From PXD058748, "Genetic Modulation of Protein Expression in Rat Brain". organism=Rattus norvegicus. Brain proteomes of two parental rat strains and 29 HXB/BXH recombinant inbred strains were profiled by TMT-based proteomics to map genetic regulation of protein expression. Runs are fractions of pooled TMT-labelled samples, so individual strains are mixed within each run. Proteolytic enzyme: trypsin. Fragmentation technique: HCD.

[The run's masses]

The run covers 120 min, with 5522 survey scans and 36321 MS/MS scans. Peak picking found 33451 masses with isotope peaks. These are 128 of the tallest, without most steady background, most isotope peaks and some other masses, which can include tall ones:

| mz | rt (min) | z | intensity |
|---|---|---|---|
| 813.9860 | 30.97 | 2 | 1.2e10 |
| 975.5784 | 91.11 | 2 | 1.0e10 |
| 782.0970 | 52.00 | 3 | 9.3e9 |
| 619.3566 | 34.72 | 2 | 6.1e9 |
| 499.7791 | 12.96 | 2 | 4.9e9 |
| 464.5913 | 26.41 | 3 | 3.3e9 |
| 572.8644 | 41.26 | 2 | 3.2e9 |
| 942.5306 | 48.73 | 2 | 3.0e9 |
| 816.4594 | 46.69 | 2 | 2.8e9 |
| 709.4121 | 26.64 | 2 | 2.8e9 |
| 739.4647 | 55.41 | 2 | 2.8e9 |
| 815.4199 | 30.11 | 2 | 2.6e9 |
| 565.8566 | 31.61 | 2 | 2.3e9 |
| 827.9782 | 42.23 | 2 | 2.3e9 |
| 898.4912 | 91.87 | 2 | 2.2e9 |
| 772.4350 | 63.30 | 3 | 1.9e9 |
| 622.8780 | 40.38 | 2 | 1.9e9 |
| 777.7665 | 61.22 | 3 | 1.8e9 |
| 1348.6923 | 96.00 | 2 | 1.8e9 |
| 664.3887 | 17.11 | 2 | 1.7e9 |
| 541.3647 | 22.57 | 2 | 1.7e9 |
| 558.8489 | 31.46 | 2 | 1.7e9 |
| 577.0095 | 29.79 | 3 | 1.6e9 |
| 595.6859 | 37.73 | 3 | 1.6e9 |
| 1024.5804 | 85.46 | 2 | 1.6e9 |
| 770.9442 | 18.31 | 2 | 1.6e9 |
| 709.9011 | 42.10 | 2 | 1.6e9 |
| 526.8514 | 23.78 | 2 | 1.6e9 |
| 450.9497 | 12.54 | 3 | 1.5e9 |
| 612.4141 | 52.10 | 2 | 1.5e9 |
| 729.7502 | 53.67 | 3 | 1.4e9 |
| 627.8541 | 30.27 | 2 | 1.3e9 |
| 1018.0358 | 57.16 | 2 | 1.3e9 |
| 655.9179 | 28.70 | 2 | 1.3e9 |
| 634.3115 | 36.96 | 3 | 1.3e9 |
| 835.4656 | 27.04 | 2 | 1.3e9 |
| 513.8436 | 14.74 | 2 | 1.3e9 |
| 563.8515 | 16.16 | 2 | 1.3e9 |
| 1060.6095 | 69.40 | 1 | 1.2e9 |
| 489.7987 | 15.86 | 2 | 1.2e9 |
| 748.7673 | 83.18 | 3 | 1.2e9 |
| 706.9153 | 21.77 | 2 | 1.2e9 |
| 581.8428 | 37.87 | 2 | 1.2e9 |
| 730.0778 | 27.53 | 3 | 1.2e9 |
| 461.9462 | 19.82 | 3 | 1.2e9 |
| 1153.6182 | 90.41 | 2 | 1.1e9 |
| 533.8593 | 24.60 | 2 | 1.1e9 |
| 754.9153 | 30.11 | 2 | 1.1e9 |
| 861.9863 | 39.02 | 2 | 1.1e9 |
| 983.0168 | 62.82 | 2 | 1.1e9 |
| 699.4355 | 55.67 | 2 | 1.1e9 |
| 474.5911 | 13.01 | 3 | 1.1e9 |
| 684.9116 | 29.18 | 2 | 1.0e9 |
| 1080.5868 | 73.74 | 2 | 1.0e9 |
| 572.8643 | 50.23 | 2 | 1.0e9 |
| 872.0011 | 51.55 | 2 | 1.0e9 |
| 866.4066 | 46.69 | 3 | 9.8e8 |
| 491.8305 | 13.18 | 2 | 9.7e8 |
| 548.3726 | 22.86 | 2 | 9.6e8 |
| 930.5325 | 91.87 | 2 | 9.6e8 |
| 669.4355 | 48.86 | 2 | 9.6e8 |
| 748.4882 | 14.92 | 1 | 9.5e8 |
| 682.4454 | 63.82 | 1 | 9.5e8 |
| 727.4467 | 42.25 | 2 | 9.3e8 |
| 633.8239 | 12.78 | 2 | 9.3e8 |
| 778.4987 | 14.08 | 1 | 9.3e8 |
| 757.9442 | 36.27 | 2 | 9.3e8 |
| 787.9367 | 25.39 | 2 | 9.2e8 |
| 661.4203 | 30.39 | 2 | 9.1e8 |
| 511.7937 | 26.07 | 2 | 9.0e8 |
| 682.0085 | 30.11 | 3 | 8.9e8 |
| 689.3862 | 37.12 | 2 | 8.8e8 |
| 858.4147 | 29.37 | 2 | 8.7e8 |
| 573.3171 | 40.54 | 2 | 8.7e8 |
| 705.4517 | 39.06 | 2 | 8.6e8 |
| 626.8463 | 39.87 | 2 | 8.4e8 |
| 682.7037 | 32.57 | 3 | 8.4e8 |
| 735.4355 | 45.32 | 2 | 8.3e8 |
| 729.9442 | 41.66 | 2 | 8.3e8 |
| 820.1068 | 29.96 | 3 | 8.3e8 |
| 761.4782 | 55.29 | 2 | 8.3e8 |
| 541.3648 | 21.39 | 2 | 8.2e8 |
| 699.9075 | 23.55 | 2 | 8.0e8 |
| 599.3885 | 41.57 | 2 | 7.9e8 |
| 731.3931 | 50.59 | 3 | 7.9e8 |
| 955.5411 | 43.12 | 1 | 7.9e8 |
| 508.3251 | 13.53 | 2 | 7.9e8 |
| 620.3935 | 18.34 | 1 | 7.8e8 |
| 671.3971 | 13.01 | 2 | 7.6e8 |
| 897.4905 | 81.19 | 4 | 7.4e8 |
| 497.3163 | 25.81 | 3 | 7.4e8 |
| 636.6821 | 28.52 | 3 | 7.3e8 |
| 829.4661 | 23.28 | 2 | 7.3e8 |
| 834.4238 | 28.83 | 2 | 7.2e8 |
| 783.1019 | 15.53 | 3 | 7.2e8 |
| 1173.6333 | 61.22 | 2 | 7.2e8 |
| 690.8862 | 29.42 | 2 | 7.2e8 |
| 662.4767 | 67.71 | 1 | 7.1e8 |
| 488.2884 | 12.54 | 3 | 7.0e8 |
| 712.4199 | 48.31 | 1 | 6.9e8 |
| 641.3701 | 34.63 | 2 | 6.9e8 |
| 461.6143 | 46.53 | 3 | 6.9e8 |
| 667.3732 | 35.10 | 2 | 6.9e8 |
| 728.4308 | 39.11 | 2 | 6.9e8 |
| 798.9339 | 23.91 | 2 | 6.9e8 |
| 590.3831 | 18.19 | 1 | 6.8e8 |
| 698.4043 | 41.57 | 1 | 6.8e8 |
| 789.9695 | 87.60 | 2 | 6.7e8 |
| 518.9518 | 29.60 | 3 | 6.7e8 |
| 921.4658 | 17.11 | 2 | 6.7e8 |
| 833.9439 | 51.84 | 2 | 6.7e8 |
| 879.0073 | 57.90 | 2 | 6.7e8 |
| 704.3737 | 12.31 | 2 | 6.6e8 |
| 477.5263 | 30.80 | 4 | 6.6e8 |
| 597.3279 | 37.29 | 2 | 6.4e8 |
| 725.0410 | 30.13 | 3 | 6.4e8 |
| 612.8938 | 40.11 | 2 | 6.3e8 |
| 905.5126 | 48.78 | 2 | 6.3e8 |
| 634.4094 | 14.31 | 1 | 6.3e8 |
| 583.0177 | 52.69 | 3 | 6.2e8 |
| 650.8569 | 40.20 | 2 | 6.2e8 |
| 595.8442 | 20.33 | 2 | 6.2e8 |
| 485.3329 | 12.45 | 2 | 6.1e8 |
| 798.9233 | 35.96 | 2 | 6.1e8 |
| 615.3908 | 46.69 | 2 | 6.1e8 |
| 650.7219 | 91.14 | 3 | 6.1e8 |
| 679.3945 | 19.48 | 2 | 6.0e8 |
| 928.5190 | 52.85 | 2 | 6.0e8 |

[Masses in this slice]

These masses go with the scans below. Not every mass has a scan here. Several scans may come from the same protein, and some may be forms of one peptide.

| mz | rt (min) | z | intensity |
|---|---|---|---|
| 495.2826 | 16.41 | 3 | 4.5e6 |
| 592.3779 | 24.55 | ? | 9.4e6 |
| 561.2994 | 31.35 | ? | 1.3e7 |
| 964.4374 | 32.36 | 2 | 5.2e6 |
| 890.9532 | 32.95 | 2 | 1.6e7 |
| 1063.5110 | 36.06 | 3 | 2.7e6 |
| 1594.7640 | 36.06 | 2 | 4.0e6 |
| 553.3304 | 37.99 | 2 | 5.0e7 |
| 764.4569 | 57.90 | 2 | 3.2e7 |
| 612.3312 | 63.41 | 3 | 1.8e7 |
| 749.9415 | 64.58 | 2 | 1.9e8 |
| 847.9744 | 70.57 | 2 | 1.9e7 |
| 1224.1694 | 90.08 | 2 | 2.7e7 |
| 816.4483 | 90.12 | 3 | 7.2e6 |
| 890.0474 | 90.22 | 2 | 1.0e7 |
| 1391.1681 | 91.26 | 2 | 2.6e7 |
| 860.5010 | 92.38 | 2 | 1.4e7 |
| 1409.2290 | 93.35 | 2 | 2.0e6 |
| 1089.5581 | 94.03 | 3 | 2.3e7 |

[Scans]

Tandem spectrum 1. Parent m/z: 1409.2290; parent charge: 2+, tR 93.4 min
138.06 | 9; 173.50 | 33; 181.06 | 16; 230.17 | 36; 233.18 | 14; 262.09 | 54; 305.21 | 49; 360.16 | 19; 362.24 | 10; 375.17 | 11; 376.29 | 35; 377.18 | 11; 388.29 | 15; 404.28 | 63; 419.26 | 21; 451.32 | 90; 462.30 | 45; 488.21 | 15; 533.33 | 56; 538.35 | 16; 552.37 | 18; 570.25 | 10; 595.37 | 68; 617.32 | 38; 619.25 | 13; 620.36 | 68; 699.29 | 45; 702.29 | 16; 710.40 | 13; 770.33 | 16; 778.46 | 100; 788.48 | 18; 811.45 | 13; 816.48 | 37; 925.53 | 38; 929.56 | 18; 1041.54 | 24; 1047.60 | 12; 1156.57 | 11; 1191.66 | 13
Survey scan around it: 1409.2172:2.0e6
Labelled peaks: [(451.32, "y1 +K[+304.2071]"), (538.35, "y2 +S"), (595.37, "y3 +G"), (710.40, "y4 +D"), (811.45, "y5 +T"), (1041.54, "y7 +TE"), (1156.57, "y8 +D"), (404.28, "b1 +[+304.2071]-V"), (533.33, "b2 +E"), (620.36, "b3 +S"), (816.48, "b5 +PV"), (929.56, "b6 +I"), (1191.66, "b8 +FD"), (376.29, "a1"), (788.48, "a5"), (305.21, "intact tag")]
Ranking: {"[+304.2071]-VESPVIFDLEDLDTETDGSK[+304.2071]": 0.99}

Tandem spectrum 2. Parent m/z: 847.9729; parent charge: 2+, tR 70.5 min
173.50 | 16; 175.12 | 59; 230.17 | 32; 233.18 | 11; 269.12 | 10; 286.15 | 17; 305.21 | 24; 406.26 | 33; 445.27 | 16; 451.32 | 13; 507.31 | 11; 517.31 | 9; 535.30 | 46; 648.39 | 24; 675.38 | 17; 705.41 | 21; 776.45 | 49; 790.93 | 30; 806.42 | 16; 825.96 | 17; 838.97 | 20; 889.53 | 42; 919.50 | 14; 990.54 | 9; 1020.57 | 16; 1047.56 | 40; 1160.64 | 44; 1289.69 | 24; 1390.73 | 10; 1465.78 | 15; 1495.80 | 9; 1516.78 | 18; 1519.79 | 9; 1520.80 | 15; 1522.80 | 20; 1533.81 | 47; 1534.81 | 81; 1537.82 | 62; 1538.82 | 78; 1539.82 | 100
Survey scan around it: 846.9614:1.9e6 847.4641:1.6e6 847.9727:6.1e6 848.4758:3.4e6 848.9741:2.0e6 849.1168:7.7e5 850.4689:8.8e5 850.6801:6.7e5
Labelled peaks: [(175.12, "y1 +R"), (517.31, "y4 +TLQ"), (675.38, "y6 +GT"), (806.42, "y7 +M"), (919.50, "y8 +L"), (990.54, "y9 +A"), (1047.56, "y10 +G"), (1160.64, "y11 +L"), (1289.69, "y12 +E"), (406.26, "b1 +[+304.2071]-T"), (535.30, "b2 +E"), (648.39, "b3 +L"), (705.41, "b4 +G"), (776.45, "b5 +A"), (889.53, "b6 +L"), (1020.57, "b7 +M"), (286.15, "y2-NH3"), (507.31, "a2"), (838.97, "parent-H2O 2+"), (305.21, "intact tag")]
Ranking: {"[+304.2071]-TELGALMGTTLQR": 0.99}

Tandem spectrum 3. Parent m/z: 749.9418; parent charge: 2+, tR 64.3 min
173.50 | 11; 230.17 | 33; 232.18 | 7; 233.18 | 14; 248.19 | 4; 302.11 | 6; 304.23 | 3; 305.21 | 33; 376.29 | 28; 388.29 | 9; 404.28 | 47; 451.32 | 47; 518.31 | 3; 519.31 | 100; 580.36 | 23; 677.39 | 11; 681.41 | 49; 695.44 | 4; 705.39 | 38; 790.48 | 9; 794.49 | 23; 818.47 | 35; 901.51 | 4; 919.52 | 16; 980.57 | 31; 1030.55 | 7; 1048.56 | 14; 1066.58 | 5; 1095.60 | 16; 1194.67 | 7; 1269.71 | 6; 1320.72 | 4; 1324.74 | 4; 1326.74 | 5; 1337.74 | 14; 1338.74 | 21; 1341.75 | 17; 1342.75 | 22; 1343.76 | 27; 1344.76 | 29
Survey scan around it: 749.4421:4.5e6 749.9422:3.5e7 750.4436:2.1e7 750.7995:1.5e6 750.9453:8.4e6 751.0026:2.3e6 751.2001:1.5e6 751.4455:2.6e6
Labelled peaks: [(451.32, "y1 +K[+304.2071]"), (580.36, "y2 +E"), (681.41, "y3 +T"), (794.49, "y4 +L"), (980.57, "y5 +W"), (1095.60, "y6 +D"), (404.28, "b1 +[+304.2071]-V"), (519.31, "b2 +D"), (705.39, "b3 +W"), (818.47, "b4 +L"), (919.52, "b5 +T"), (1048.56, "b6 +E"), (901.51, "b5-H2O"), (1030.55, "b6-H2O"), (376.29, "a1"), (677.39, "a3"), (790.48, "a4"), (302.11, "internal DW"), (305.21, "intact tag")]
Ranking: {"[+304.2071]-VDWLTEK[+304.2071]": 0.99}

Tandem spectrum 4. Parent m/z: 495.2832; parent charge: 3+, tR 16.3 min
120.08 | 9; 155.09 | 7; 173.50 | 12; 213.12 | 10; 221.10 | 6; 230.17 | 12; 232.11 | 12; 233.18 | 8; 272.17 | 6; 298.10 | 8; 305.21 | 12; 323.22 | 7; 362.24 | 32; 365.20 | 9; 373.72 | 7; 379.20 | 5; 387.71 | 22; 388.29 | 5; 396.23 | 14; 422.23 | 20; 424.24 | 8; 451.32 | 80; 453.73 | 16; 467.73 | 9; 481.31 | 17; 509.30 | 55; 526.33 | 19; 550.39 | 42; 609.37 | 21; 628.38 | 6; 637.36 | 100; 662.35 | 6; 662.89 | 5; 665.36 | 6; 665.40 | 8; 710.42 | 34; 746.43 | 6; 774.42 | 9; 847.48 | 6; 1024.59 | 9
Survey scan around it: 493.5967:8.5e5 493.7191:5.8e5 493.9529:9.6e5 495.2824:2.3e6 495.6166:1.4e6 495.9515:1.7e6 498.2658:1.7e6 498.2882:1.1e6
Labelled peaks: [(451.32, "y1 +K[+304.2071]"), (550.39, "y2 +V"), (710.42, "y3 +C[+57.0215]"), (847.48, "y4 +H"), (424.24, "y4 2+"), (362.24, "b1 +[+304.2071]-G"), (509.30, "b2 +F"), (637.36, "b3 +Q"), (774.42, "b4 +H"), (387.71, "b4 2+"), (467.73, "b5 2+ +C[+57.0215]"), (379.20, "b4-NH3 2+"), (481.31, "a2"), (609.37, "a3"), (746.43, "a4"), (298.10, "internal HC[+57.0215]"), (120.08, "imm(F)"), (305.21, "intact tag")]
Ranking: {"[+304.2071]-GFQHC[+57.0215]VK[+304.2071]": 0.99}

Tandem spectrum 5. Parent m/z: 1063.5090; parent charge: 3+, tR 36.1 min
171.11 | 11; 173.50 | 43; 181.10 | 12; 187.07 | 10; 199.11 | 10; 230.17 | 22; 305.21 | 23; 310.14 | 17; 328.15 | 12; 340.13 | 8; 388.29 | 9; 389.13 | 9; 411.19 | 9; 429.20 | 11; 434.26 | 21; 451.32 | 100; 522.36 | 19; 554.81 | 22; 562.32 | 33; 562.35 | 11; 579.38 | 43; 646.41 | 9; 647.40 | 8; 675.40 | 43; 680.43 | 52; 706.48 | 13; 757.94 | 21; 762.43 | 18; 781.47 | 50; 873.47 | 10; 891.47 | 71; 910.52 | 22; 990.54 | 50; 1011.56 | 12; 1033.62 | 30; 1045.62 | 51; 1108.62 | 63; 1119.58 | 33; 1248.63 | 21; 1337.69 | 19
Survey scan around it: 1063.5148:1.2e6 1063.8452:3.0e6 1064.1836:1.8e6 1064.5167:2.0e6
Labelled peaks: [(451.32, "y1 +K[+304.2071]"), (579.38, "y2 +Q"), (680.43, "y3 +T"), (781.47, "y4 +T"), (910.52, "y5 +E"), (1011.56, "y6 +T"), (1108.62, "y7 +P"), (554.81, "y7 2+"), (1337.69, "y10 +GGD"), (434.26, "b1 +[+304.2071]-E"), (562.32, "b2 +Q"), (675.40, "b3 +L"), (762.43, "b4 +S"), (891.47, "b5 +E"), (990.54, "b6 +V"), (1119.58, "b7 +E"), (1248.63, "b8 +E"), (562.35, "y2-NH3"), (873.47, "b5-H2O"), (647.40, "a3"), (171.11, "internal PT-CO"), (181.10, "internal PT-H2O"), (187.07, "internal GE"), (199.11, "internal PT"), (310.14, "internal PTE-H2O"), (328.15, "internal PTE"), (389.13, "internal SGED"), (429.20, "internal PTET"), (305.21, "intact tag")]
Ranking: {"[+304.2071]-EQLSEVEESGEDSQGGDPTETTQK[+304.2071]": 0.99}

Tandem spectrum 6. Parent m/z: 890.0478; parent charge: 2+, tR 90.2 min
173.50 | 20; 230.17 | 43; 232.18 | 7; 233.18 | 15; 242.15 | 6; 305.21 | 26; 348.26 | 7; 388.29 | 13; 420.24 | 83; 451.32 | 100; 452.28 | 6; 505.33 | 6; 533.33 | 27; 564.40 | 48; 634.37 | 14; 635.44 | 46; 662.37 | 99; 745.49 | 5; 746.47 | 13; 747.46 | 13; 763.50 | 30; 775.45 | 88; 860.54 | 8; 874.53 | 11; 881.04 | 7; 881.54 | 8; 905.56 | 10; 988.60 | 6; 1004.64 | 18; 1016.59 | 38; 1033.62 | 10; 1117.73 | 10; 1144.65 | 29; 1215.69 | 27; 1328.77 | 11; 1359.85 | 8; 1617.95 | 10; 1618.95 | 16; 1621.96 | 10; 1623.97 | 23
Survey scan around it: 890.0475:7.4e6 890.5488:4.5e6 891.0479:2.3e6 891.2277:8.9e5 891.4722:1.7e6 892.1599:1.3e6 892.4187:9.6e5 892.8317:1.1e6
Labelled peaks: [(451.32, "y1 +K[+304.2071]"), (564.40, "y2 +L"), (635.44, "y3 +A"), (763.50, "y4 +Q"), (1004.64, "y6 +LQ"), (1117.73, "y7 +L"), (1359.85, "y9 +LE"), (420.24, "b1 +[+304.2071]-D"), (533.33, "b2 +L"), (662.37, "b3 +E"), (775.45, "b4 +L"), (1016.59, "b6 +LQ"), (1144.65, "b7 +Q"), (1215.69, "b8 +A"), (1328.77, "b9 +L"), (745.49, "y4-H2O"), (746.47, "y4-NH3"), (874.53, "y5-NH3"), (505.33, "a2"), (634.37, "a3"), (747.46, "a4"), (988.60, "a6"), (881.04, "parent-H2O 2+"), (881.54, "parent-NH3 2+"), (242.15, "internal LQ"), (305.21, "intact tag")]
Ranking: {"[+304.2071]-DLELLQQALK[+304.2071]": 0.99}

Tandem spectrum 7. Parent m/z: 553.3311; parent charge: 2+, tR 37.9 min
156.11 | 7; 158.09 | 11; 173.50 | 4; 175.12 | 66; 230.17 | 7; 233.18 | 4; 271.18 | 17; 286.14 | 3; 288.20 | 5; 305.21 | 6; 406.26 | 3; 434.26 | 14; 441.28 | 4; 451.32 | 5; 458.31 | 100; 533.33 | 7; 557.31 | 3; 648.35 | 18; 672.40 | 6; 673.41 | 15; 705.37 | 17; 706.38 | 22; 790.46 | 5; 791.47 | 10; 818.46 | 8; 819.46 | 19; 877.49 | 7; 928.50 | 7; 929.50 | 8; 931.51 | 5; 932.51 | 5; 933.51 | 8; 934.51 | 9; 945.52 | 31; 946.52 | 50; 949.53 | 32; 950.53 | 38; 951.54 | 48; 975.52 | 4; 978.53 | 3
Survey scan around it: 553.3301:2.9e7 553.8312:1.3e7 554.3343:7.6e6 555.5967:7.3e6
Labelled peaks: [(175.12, "y1 +R"), (288.20, "y2 +L"), (458.31, "y4 +GL"), (672.40, "y6 +VD"), (434.26, "b1 +[+304.2071]-E"), (533.33, "b2 +V"), (648.35, "b3 +D"), (705.37, "b4 +G"), (818.46, "b5 +L"), (158.09, "y1-NH3"), (271.18, "y2-NH3"), (441.28, "y4-NH3"), (406.26, "a1"), (790.46, "a5"), (286.14, "internal DGL"), (305.21, "intact tag")]
Ranking: {"[+304.2071]-EVDGLLR": 0.90}

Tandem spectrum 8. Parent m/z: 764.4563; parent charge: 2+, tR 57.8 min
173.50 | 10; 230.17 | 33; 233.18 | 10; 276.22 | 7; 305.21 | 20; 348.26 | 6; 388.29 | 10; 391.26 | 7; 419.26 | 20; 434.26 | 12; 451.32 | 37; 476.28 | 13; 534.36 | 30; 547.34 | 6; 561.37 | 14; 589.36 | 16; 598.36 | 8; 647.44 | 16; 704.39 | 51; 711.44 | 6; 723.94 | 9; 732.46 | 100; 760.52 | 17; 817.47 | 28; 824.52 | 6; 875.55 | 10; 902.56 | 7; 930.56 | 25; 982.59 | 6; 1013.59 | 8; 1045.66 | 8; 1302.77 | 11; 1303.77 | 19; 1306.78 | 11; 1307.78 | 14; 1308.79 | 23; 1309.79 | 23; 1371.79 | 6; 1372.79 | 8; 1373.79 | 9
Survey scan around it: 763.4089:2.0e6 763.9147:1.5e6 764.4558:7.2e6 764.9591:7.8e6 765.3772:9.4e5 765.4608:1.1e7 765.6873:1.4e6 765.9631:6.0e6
Labelled peaks: [(451.32, "y1 +K[+304.2071]"), (598.36, "y2 +M[+15.9949]"), (711.44, "y3 +L"), (824.52, "y4 +L"), (419.26, "b1 +[+304.2071]-N"), (476.28, "b2 +G"), (589.36, "b3 +I"), (704.39, "b4 +D"), (817.47, "b5 +L"), (930.56, "b6 +L"), (534.36, "y2-CH4SO"), (647.44, "y3-CH4SO"), (760.52, "y4-CH4SO"), (875.55, "y5-CH4SO"), (1045.66, "y7-CH4SO"), (1013.59, "b7-CH4SO"), (391.26, "a1"), (561.37, "a3"), (902.56, "a6"), (732.46, "parent-CH4SO 2+"), (305.21, "intact tag")]
Ranking: {"[+304.2071]-NGIDLLM[+15.9949]K[+304.2071]": 0.99}

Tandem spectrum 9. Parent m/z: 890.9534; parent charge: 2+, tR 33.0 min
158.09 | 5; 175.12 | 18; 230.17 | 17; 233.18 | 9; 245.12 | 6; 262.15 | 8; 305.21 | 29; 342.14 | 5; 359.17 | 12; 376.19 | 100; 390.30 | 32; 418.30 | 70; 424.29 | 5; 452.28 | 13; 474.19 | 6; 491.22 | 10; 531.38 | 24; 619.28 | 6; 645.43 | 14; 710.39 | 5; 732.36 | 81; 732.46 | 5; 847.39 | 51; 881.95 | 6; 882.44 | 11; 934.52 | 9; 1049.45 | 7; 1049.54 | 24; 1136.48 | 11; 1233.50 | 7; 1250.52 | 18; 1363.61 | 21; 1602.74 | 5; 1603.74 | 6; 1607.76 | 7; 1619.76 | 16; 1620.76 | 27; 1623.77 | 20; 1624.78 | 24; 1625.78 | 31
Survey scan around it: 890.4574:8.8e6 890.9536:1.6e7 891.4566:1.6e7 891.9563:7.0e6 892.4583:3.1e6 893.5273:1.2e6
Labelled peaks: [(175.12, "y1 +R"), (262.15, "y2 +S"), (376.19, "y3 +N"), (491.22, "y4 +D"), (619.28, "y5 +Q"), (732.36, "y6 +L"), (847.39, "y7 +D"), (1049.45, "y9 +SD"), (1136.48, "y10 +S"), (1250.52, "y11 +N"), (1363.61, "y12 +I"), (418.30, "b1 +[+304.2071]-L"), (531.38, "b2 +I"), (645.43, "b3 +N"), (732.46, "b4 +S"), (934.52, "b6 +SD"), (1049.54, "b7 +D"), (158.09, "y1-NH3"), (245.12, "y2-NH3"), (359.17, "y3-NH3"), (474.19, "y4-NH3"), (1233.50, "y11-NH3"), (390.30, "a1"), (881.95, "parent-H2O 2+"), (882.44, "parent-NH3 2+"), (305.21, "intact tag")]
Ranking: {"[+304.2071]-LINSSDDLQDNSR": 0.99}

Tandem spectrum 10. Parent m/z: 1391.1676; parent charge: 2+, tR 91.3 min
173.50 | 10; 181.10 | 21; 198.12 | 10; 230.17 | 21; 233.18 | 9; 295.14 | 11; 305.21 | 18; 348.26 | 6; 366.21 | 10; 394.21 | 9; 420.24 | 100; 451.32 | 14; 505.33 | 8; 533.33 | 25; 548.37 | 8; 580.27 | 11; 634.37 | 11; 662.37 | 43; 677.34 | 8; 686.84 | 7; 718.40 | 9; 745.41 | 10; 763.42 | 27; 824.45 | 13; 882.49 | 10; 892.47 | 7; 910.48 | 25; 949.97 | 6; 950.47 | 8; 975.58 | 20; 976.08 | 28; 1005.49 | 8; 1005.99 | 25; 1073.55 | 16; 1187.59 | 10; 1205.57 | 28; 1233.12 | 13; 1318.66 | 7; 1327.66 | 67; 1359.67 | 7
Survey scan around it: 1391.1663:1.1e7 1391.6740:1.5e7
Labelled peaks: [(420.24, "b1 +[+304.2071]-D"), (533.33, "b2 +I"), (662.37, "b3 +E"), (763.42, "b4 +T"), (910.48, "b5 +F"), (1073.55, "b6 +Y"), (1187.59, "b7 +N"), (824.45, "y8-CH4SO"), (745.41, "b4-H2O"), (892.47, "b5-H2O"), (505.33, "a2"), (634.37, "a3"), (882.49, "a5"), (305.21, "intact tag")]
Ranking: {"[+304.2071]-DIETFYNTTVEEM[+15.9949]PM[+15.9949]NVADLI": 0.90}

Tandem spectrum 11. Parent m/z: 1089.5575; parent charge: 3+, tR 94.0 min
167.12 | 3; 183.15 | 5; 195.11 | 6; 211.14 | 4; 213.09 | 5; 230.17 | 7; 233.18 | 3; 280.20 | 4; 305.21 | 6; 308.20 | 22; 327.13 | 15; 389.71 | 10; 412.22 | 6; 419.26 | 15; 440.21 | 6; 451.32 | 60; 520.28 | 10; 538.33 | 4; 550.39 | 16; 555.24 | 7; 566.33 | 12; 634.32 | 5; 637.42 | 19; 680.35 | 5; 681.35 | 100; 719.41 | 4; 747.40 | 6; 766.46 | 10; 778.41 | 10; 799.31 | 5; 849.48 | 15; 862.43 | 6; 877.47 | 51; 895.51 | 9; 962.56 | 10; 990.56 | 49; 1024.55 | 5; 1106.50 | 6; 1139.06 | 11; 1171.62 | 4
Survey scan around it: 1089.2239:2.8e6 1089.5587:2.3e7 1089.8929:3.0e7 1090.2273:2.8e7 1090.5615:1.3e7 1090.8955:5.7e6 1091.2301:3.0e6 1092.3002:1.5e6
Labelled peaks: [(451.32, "y1 +K[+304.2071]"), (550.39, "y2 +V"), (637.42, "y3 +S"), (766.46, "y4 +E"), (895.51, "y5 +E"), (1024.55, "y6 +E"), (1171.62, "y7 +F"), (1139.06, "y17 2+"), (419.26, "b1 +[+304.2071]-N"), (566.33, "b2 +F"), (681.35, "b3 +D"), (778.41, "b4 +P"), (877.47, "b5 +V"), (990.56, "b6 +L"), (538.33, "a2"), (849.48, "a5"), (962.56, "a6"), (167.12, "internal PP-CO"), (183.15, "internal LP-CO"), (195.11, "internal PP"), (211.14, "internal LP"), (213.09, "internal DP"), (308.20, "internal LPP"), (327.13, "internal PDN"), (440.21, "internal LPDN"), (520.28, "internal PPLPD"), (555.24, "internal PDNID"), (634.32, "internal PPLPDN"), (305.21, "intact tag")]
Ranking: {"[+304.2071]-NFDPVLPPLPDNIDEDFEEESVK[+304.2071]": 0.99}

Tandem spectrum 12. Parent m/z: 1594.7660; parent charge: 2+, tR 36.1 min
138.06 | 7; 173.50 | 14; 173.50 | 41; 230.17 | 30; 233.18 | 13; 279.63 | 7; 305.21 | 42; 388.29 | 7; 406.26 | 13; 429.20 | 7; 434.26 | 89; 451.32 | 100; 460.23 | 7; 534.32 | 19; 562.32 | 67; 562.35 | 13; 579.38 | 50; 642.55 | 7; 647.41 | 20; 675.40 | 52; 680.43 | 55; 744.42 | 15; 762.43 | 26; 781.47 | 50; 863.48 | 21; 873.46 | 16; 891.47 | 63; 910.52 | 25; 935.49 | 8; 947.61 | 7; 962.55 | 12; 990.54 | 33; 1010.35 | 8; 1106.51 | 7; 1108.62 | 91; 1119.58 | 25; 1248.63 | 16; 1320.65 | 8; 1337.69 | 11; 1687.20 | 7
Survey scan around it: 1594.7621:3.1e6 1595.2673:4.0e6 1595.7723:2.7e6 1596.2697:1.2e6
Same neutral mass as scan 5, at another charge and at about the same time. Recurring here: that scan's b8, y1, y2, y3, y4, y5, y7 and y10.
Labelled peaks: [(451.32, "y1 +K[+304.2071]"), (579.38, "y2 +Q"), (680.43, "y3 +T"), (781.47, "y4 +T"), (910.52, "y5 +E"), (1108.62, "y7 +PT"), (1337.69, "y10 +GGD"), (434.26, "b1 +[+304.2071]-E"), (562.32, "b2 +Q"), (675.40, "b3 +L"), (762.43, "b4 +S"), (891.47, "b5 +E"), (990.54, "b6 +V"), (1119.58, "b7 +E"), (1248.63, "b8 +E"), (562.35, "y2-NH3"), (1320.65, "y10-NH3"), (744.42, "b4-H2O"), (873.46, "b5-H2O"), (406.26, "a1"), (534.32, "a2"), (647.41, "a3"), (863.48, "a5"), (962.55, "a6"), (429.20, "internal PTET"), (305.21, "intact tag")]
Ranking: {"[+304.2071]-EQLSEVEESGEDSQGGDPTETTQK[+304.2071]": 0.99}

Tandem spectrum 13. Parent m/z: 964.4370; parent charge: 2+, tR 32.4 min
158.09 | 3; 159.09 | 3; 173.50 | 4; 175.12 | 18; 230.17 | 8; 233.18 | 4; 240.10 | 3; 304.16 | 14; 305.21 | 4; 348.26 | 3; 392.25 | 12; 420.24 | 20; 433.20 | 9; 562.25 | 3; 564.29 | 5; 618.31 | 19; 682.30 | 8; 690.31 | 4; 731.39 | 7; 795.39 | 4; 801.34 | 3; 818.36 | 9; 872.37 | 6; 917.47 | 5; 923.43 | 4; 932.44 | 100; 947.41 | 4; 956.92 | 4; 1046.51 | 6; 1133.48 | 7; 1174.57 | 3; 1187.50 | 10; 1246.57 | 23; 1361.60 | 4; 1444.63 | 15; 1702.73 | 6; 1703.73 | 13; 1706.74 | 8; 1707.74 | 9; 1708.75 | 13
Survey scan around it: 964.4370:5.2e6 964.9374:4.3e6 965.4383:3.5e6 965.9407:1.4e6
Labelled peaks: [(175.12, "y1 +R"), (304.16, "y2 +E"), (433.20, "y3 +E"), (562.25, "y4 +E"), (690.31, "y5 +Q"), (818.36, "y6 +Q"), (947.41, "y7 +E"), (1133.48, "y8 +W"), (1246.57, "y9 +L"), (1361.60, "y10 +D"), (420.24, "b1 +[+304.2071]-D"), (682.30, "b3 +M[+15.9949]D"), (795.39, "b4 +L"), (158.09, "y1-NH3"), (801.34, "y6-NH3"), (1444.63, "y11-CH4SO"), (618.31, "b3-CH4SO"), (731.39, "b4-CH4SO"), (917.47, "b5-CH4SO"), (1046.51, "b6-CH4SO"), (1174.57, "b7-CH4SO"), (392.25, "a1"), (932.44, "parent-CH4SO 2+"), (159.09, "imm(W)"), (305.21, "intact tag")]
Ranking: {"[+304.2071]-DM[+15.9949]DLWEQQEEER": 0.99}

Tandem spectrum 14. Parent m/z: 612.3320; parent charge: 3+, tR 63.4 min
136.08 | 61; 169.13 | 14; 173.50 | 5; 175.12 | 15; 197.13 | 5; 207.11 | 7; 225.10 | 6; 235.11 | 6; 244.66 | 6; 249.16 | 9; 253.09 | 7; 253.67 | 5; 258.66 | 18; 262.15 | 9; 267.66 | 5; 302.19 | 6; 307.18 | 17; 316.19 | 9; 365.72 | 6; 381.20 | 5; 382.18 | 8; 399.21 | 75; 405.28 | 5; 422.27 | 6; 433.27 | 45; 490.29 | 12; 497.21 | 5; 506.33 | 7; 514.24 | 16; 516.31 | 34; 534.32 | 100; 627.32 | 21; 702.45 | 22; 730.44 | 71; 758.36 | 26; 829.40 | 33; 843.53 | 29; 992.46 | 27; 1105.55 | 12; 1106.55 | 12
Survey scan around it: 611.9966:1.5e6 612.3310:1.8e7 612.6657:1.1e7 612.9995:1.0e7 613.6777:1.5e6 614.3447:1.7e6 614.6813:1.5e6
Labelled peaks: [(175.12, "y1 +R"), (262.15, "y2 +S"), (399.21, "y3 +H"), (514.24, "y4 +D"), (627.32, "y5 +L"), (758.36, "y6 +M"), (829.40, "y7 +A"), (992.46, "y8 +Y"), (1105.55, "y9 +L"), (433.27, "b1 +[+304.2071]-Q"), (534.32, "b2 +T"), (730.44, "b4 +PV"), (843.53, "b5 +L"), (381.20, "y3-H2O"), (382.18, "y3-NH3"), (497.21, "y4-NH3"), (516.31, "b2-H2O"), (405.28, "a1"), (506.33, "a2"), (702.45, "a4"), (169.13, "internal PV-CO"), (197.13, "internal PV"), (207.11, "internal YA-CO"), (225.10, "internal HS"), (235.11, "internal YA"), (253.09, "internal DH"), (136.08, "imm(Y)"), (1106.55, "y9 13C")]
Ranking: {"[+304.2071]-QTPVLYAMLDHSR": 0.99}

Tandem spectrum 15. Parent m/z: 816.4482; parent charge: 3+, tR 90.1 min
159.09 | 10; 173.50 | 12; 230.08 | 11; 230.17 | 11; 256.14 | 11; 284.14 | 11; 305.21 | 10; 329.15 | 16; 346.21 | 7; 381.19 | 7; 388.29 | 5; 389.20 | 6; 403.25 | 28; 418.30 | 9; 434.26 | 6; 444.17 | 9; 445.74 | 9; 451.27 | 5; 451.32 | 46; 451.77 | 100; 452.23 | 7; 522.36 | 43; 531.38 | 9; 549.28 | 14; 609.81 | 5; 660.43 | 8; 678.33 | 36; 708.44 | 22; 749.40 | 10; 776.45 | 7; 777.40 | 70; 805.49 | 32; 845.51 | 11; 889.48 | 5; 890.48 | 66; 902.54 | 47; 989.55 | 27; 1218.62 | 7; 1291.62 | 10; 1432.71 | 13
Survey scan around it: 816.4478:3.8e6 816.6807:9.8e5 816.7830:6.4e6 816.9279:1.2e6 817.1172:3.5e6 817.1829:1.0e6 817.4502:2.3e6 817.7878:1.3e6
Labelled peaks: [(451.32, "y1 +K[+304.2071]"), (522.36, "y2 +A"), (708.44, "y3 +W"), (805.49, "y4 +P"), (403.25, "y4 2+"), (902.54, "y5 +P"), (451.77, "y5 2+"), (434.26, "b1 +[+304.2071]-E"), (549.28, "b2 +D"), (678.33, "b3 +E"), (777.40, "b4 +V"), (890.48, "b5 +L"), (989.55, "b6 +V"), (1218.62, "b8 +ND"), (1432.71, "b10 +VD"), (346.21, "y3-NH3 2+"), (749.40, "a4"), (230.08, "internal ND"), (256.14, "internal PW-CO"), (284.14, "internal PW"), (329.15, "internal VND"), (381.19, "internal PPW"), (444.17, "internal NDVD"), (452.23, "internal PPWA"), (159.09, "imm(W)"), (305.21, "intact tag")]
Ranking: {"[+304.2071]-EDEVLVNDVDLPPWAK[+304.2071]": 0.99}

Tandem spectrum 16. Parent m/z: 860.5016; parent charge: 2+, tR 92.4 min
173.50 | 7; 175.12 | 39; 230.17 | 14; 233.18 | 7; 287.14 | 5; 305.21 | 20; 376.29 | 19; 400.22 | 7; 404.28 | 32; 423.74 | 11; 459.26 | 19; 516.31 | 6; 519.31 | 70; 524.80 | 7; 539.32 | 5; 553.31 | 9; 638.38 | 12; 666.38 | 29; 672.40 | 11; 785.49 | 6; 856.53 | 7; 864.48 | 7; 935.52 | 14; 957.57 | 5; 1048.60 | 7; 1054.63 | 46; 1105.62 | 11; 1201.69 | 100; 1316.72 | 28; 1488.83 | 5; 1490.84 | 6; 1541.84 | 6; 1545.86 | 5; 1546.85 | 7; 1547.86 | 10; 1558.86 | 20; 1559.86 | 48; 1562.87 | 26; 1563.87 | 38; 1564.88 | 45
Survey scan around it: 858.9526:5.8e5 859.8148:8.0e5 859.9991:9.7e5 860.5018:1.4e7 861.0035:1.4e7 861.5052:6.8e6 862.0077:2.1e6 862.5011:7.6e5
Labelled peaks: [(175.12, "y1 +R"), (516.31, "y4 +VLE"), (672.40, "y6 +GV"), (785.49, "y7 +I"), (856.53, "y8 +A"), (957.57, "y9 +T"), (1054.63, "y10 +P"), (1201.69, "y11 +F"), (1316.72, "y12 +D"), (404.28, "b1 +[+304.2071]-V"), (519.31, "b2 +D"), (666.38, "b3 +F"), (864.48, "b5 +PT"), (935.52, "b6 +A"), (1048.60, "b7 +I"), (1105.62, "b8 +G"), (287.14, "y2-NH3"), (400.22, "y3-NH3"), (376.29, "a1"), (638.38, "a3"), (539.32, "internal PTAIGV"), (305.21, "intact tag")]
Ranking: {"[+304.2071]-VDFPTAIGVVLER": 0.99}

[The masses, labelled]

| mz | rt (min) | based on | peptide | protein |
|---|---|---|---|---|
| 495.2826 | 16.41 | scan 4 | [+304.2071]-GFQHC[+57.0215]VK[+304.2071] | Nbea |
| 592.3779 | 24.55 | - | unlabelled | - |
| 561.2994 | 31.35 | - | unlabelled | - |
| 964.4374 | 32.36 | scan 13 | [+304.2071]-DM[+15.9949]DLWEQQEEER | Eif3a |
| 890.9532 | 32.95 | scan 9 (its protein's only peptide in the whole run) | [+304.2071]-LINSSDDLQDNSR | Mtmr12 (rests on one peptide) |
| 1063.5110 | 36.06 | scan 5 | [+304.2071]-EQLSEVEESGEDSQGGDPTETTQK[+304.2071] | Usp4 |
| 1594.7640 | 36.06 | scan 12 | [+304.2071]-EQLSEVEESGEDSQGGDPTETTQK[+304.2071] | Usp4 |
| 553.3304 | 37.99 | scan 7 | [+304.2071]-EVDGLLR | Arpc5l (or a close relative) |
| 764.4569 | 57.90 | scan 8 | [+304.2071]-NGIDLLM[+15.9949]K[+304.2071] | Arpc5l |
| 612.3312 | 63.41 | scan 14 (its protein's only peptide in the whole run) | [+304.2071]-QTPVLYAMLDHSR | Mpz (rests on one peptide) |
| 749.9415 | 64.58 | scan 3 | [+304.2071]-VDWLTEK[+304.2071] | Eif4a2 (or a close relative) |
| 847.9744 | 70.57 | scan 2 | [+304.2071]-TELGALMGTTLQR | Usp4 |
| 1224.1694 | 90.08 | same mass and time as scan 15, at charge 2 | [+304.2071]-EDEVLVNDVDLPPWAK[+304.2071] | Nbea |
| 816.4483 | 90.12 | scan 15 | [+304.2071]-EDEVLVNDVDLPPWAK[+304.2071] | Nbea |
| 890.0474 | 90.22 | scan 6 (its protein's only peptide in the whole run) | [+304.2071]-DLELLQQALK[+304.2071] | Cemip2 (rests on one peptide) |
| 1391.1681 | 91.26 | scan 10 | [+304.2071]-DIETFYNTTVEEM[+15.9949]PM[+15.9949]NVADLI | Eif4a2 |
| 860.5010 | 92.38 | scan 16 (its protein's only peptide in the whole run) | [+304.2071]-VDFPTAIGVVLER | Actl6a (rests on one peptide) |
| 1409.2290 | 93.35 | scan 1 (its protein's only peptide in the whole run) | [+304.2071]-VESPVIFDLEDLDTETDGSK[+304.2071] | Dennd4a (rests on one peptide) |
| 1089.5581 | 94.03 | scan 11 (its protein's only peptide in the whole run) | [+304.2071]-NFDPVLPPLPDNIDEDFEEESVK[+304.2071] | Mpp3 (rests on one peptide) |

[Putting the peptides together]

- Scans 2, 5 and 12: 2 peptides of Ubiquitin carboxyl-terminal hydrolase 4 (Usp4, B2GUZ1). These scans cover residues 18-30 and 671-694 of its 961 residues.
- Scans 3 and 10: 2 peptides of Eukaryotic initiation factor 4A-II (Eif4a2, Q5RKI1). These scans cover residues 286-292 and 387-407 of its 407 residues. 1 of the peptides could also come from a close relative.
- Scans 4 and 15: 2 peptides of Neurobeachin (Nbea, A0A8I6AP41). These scans cover residues 303-309 and 2446-2461 of its 2956 residues.
- Scans 7 and 8: 2 peptides of Actin-related protein 2/3 complex subunit 5-like protein (Arpc5l, A1L108). These scans cover residues 43-49 and 103-110 of its 153 residues. 1 of the peptides could also come from a close relative.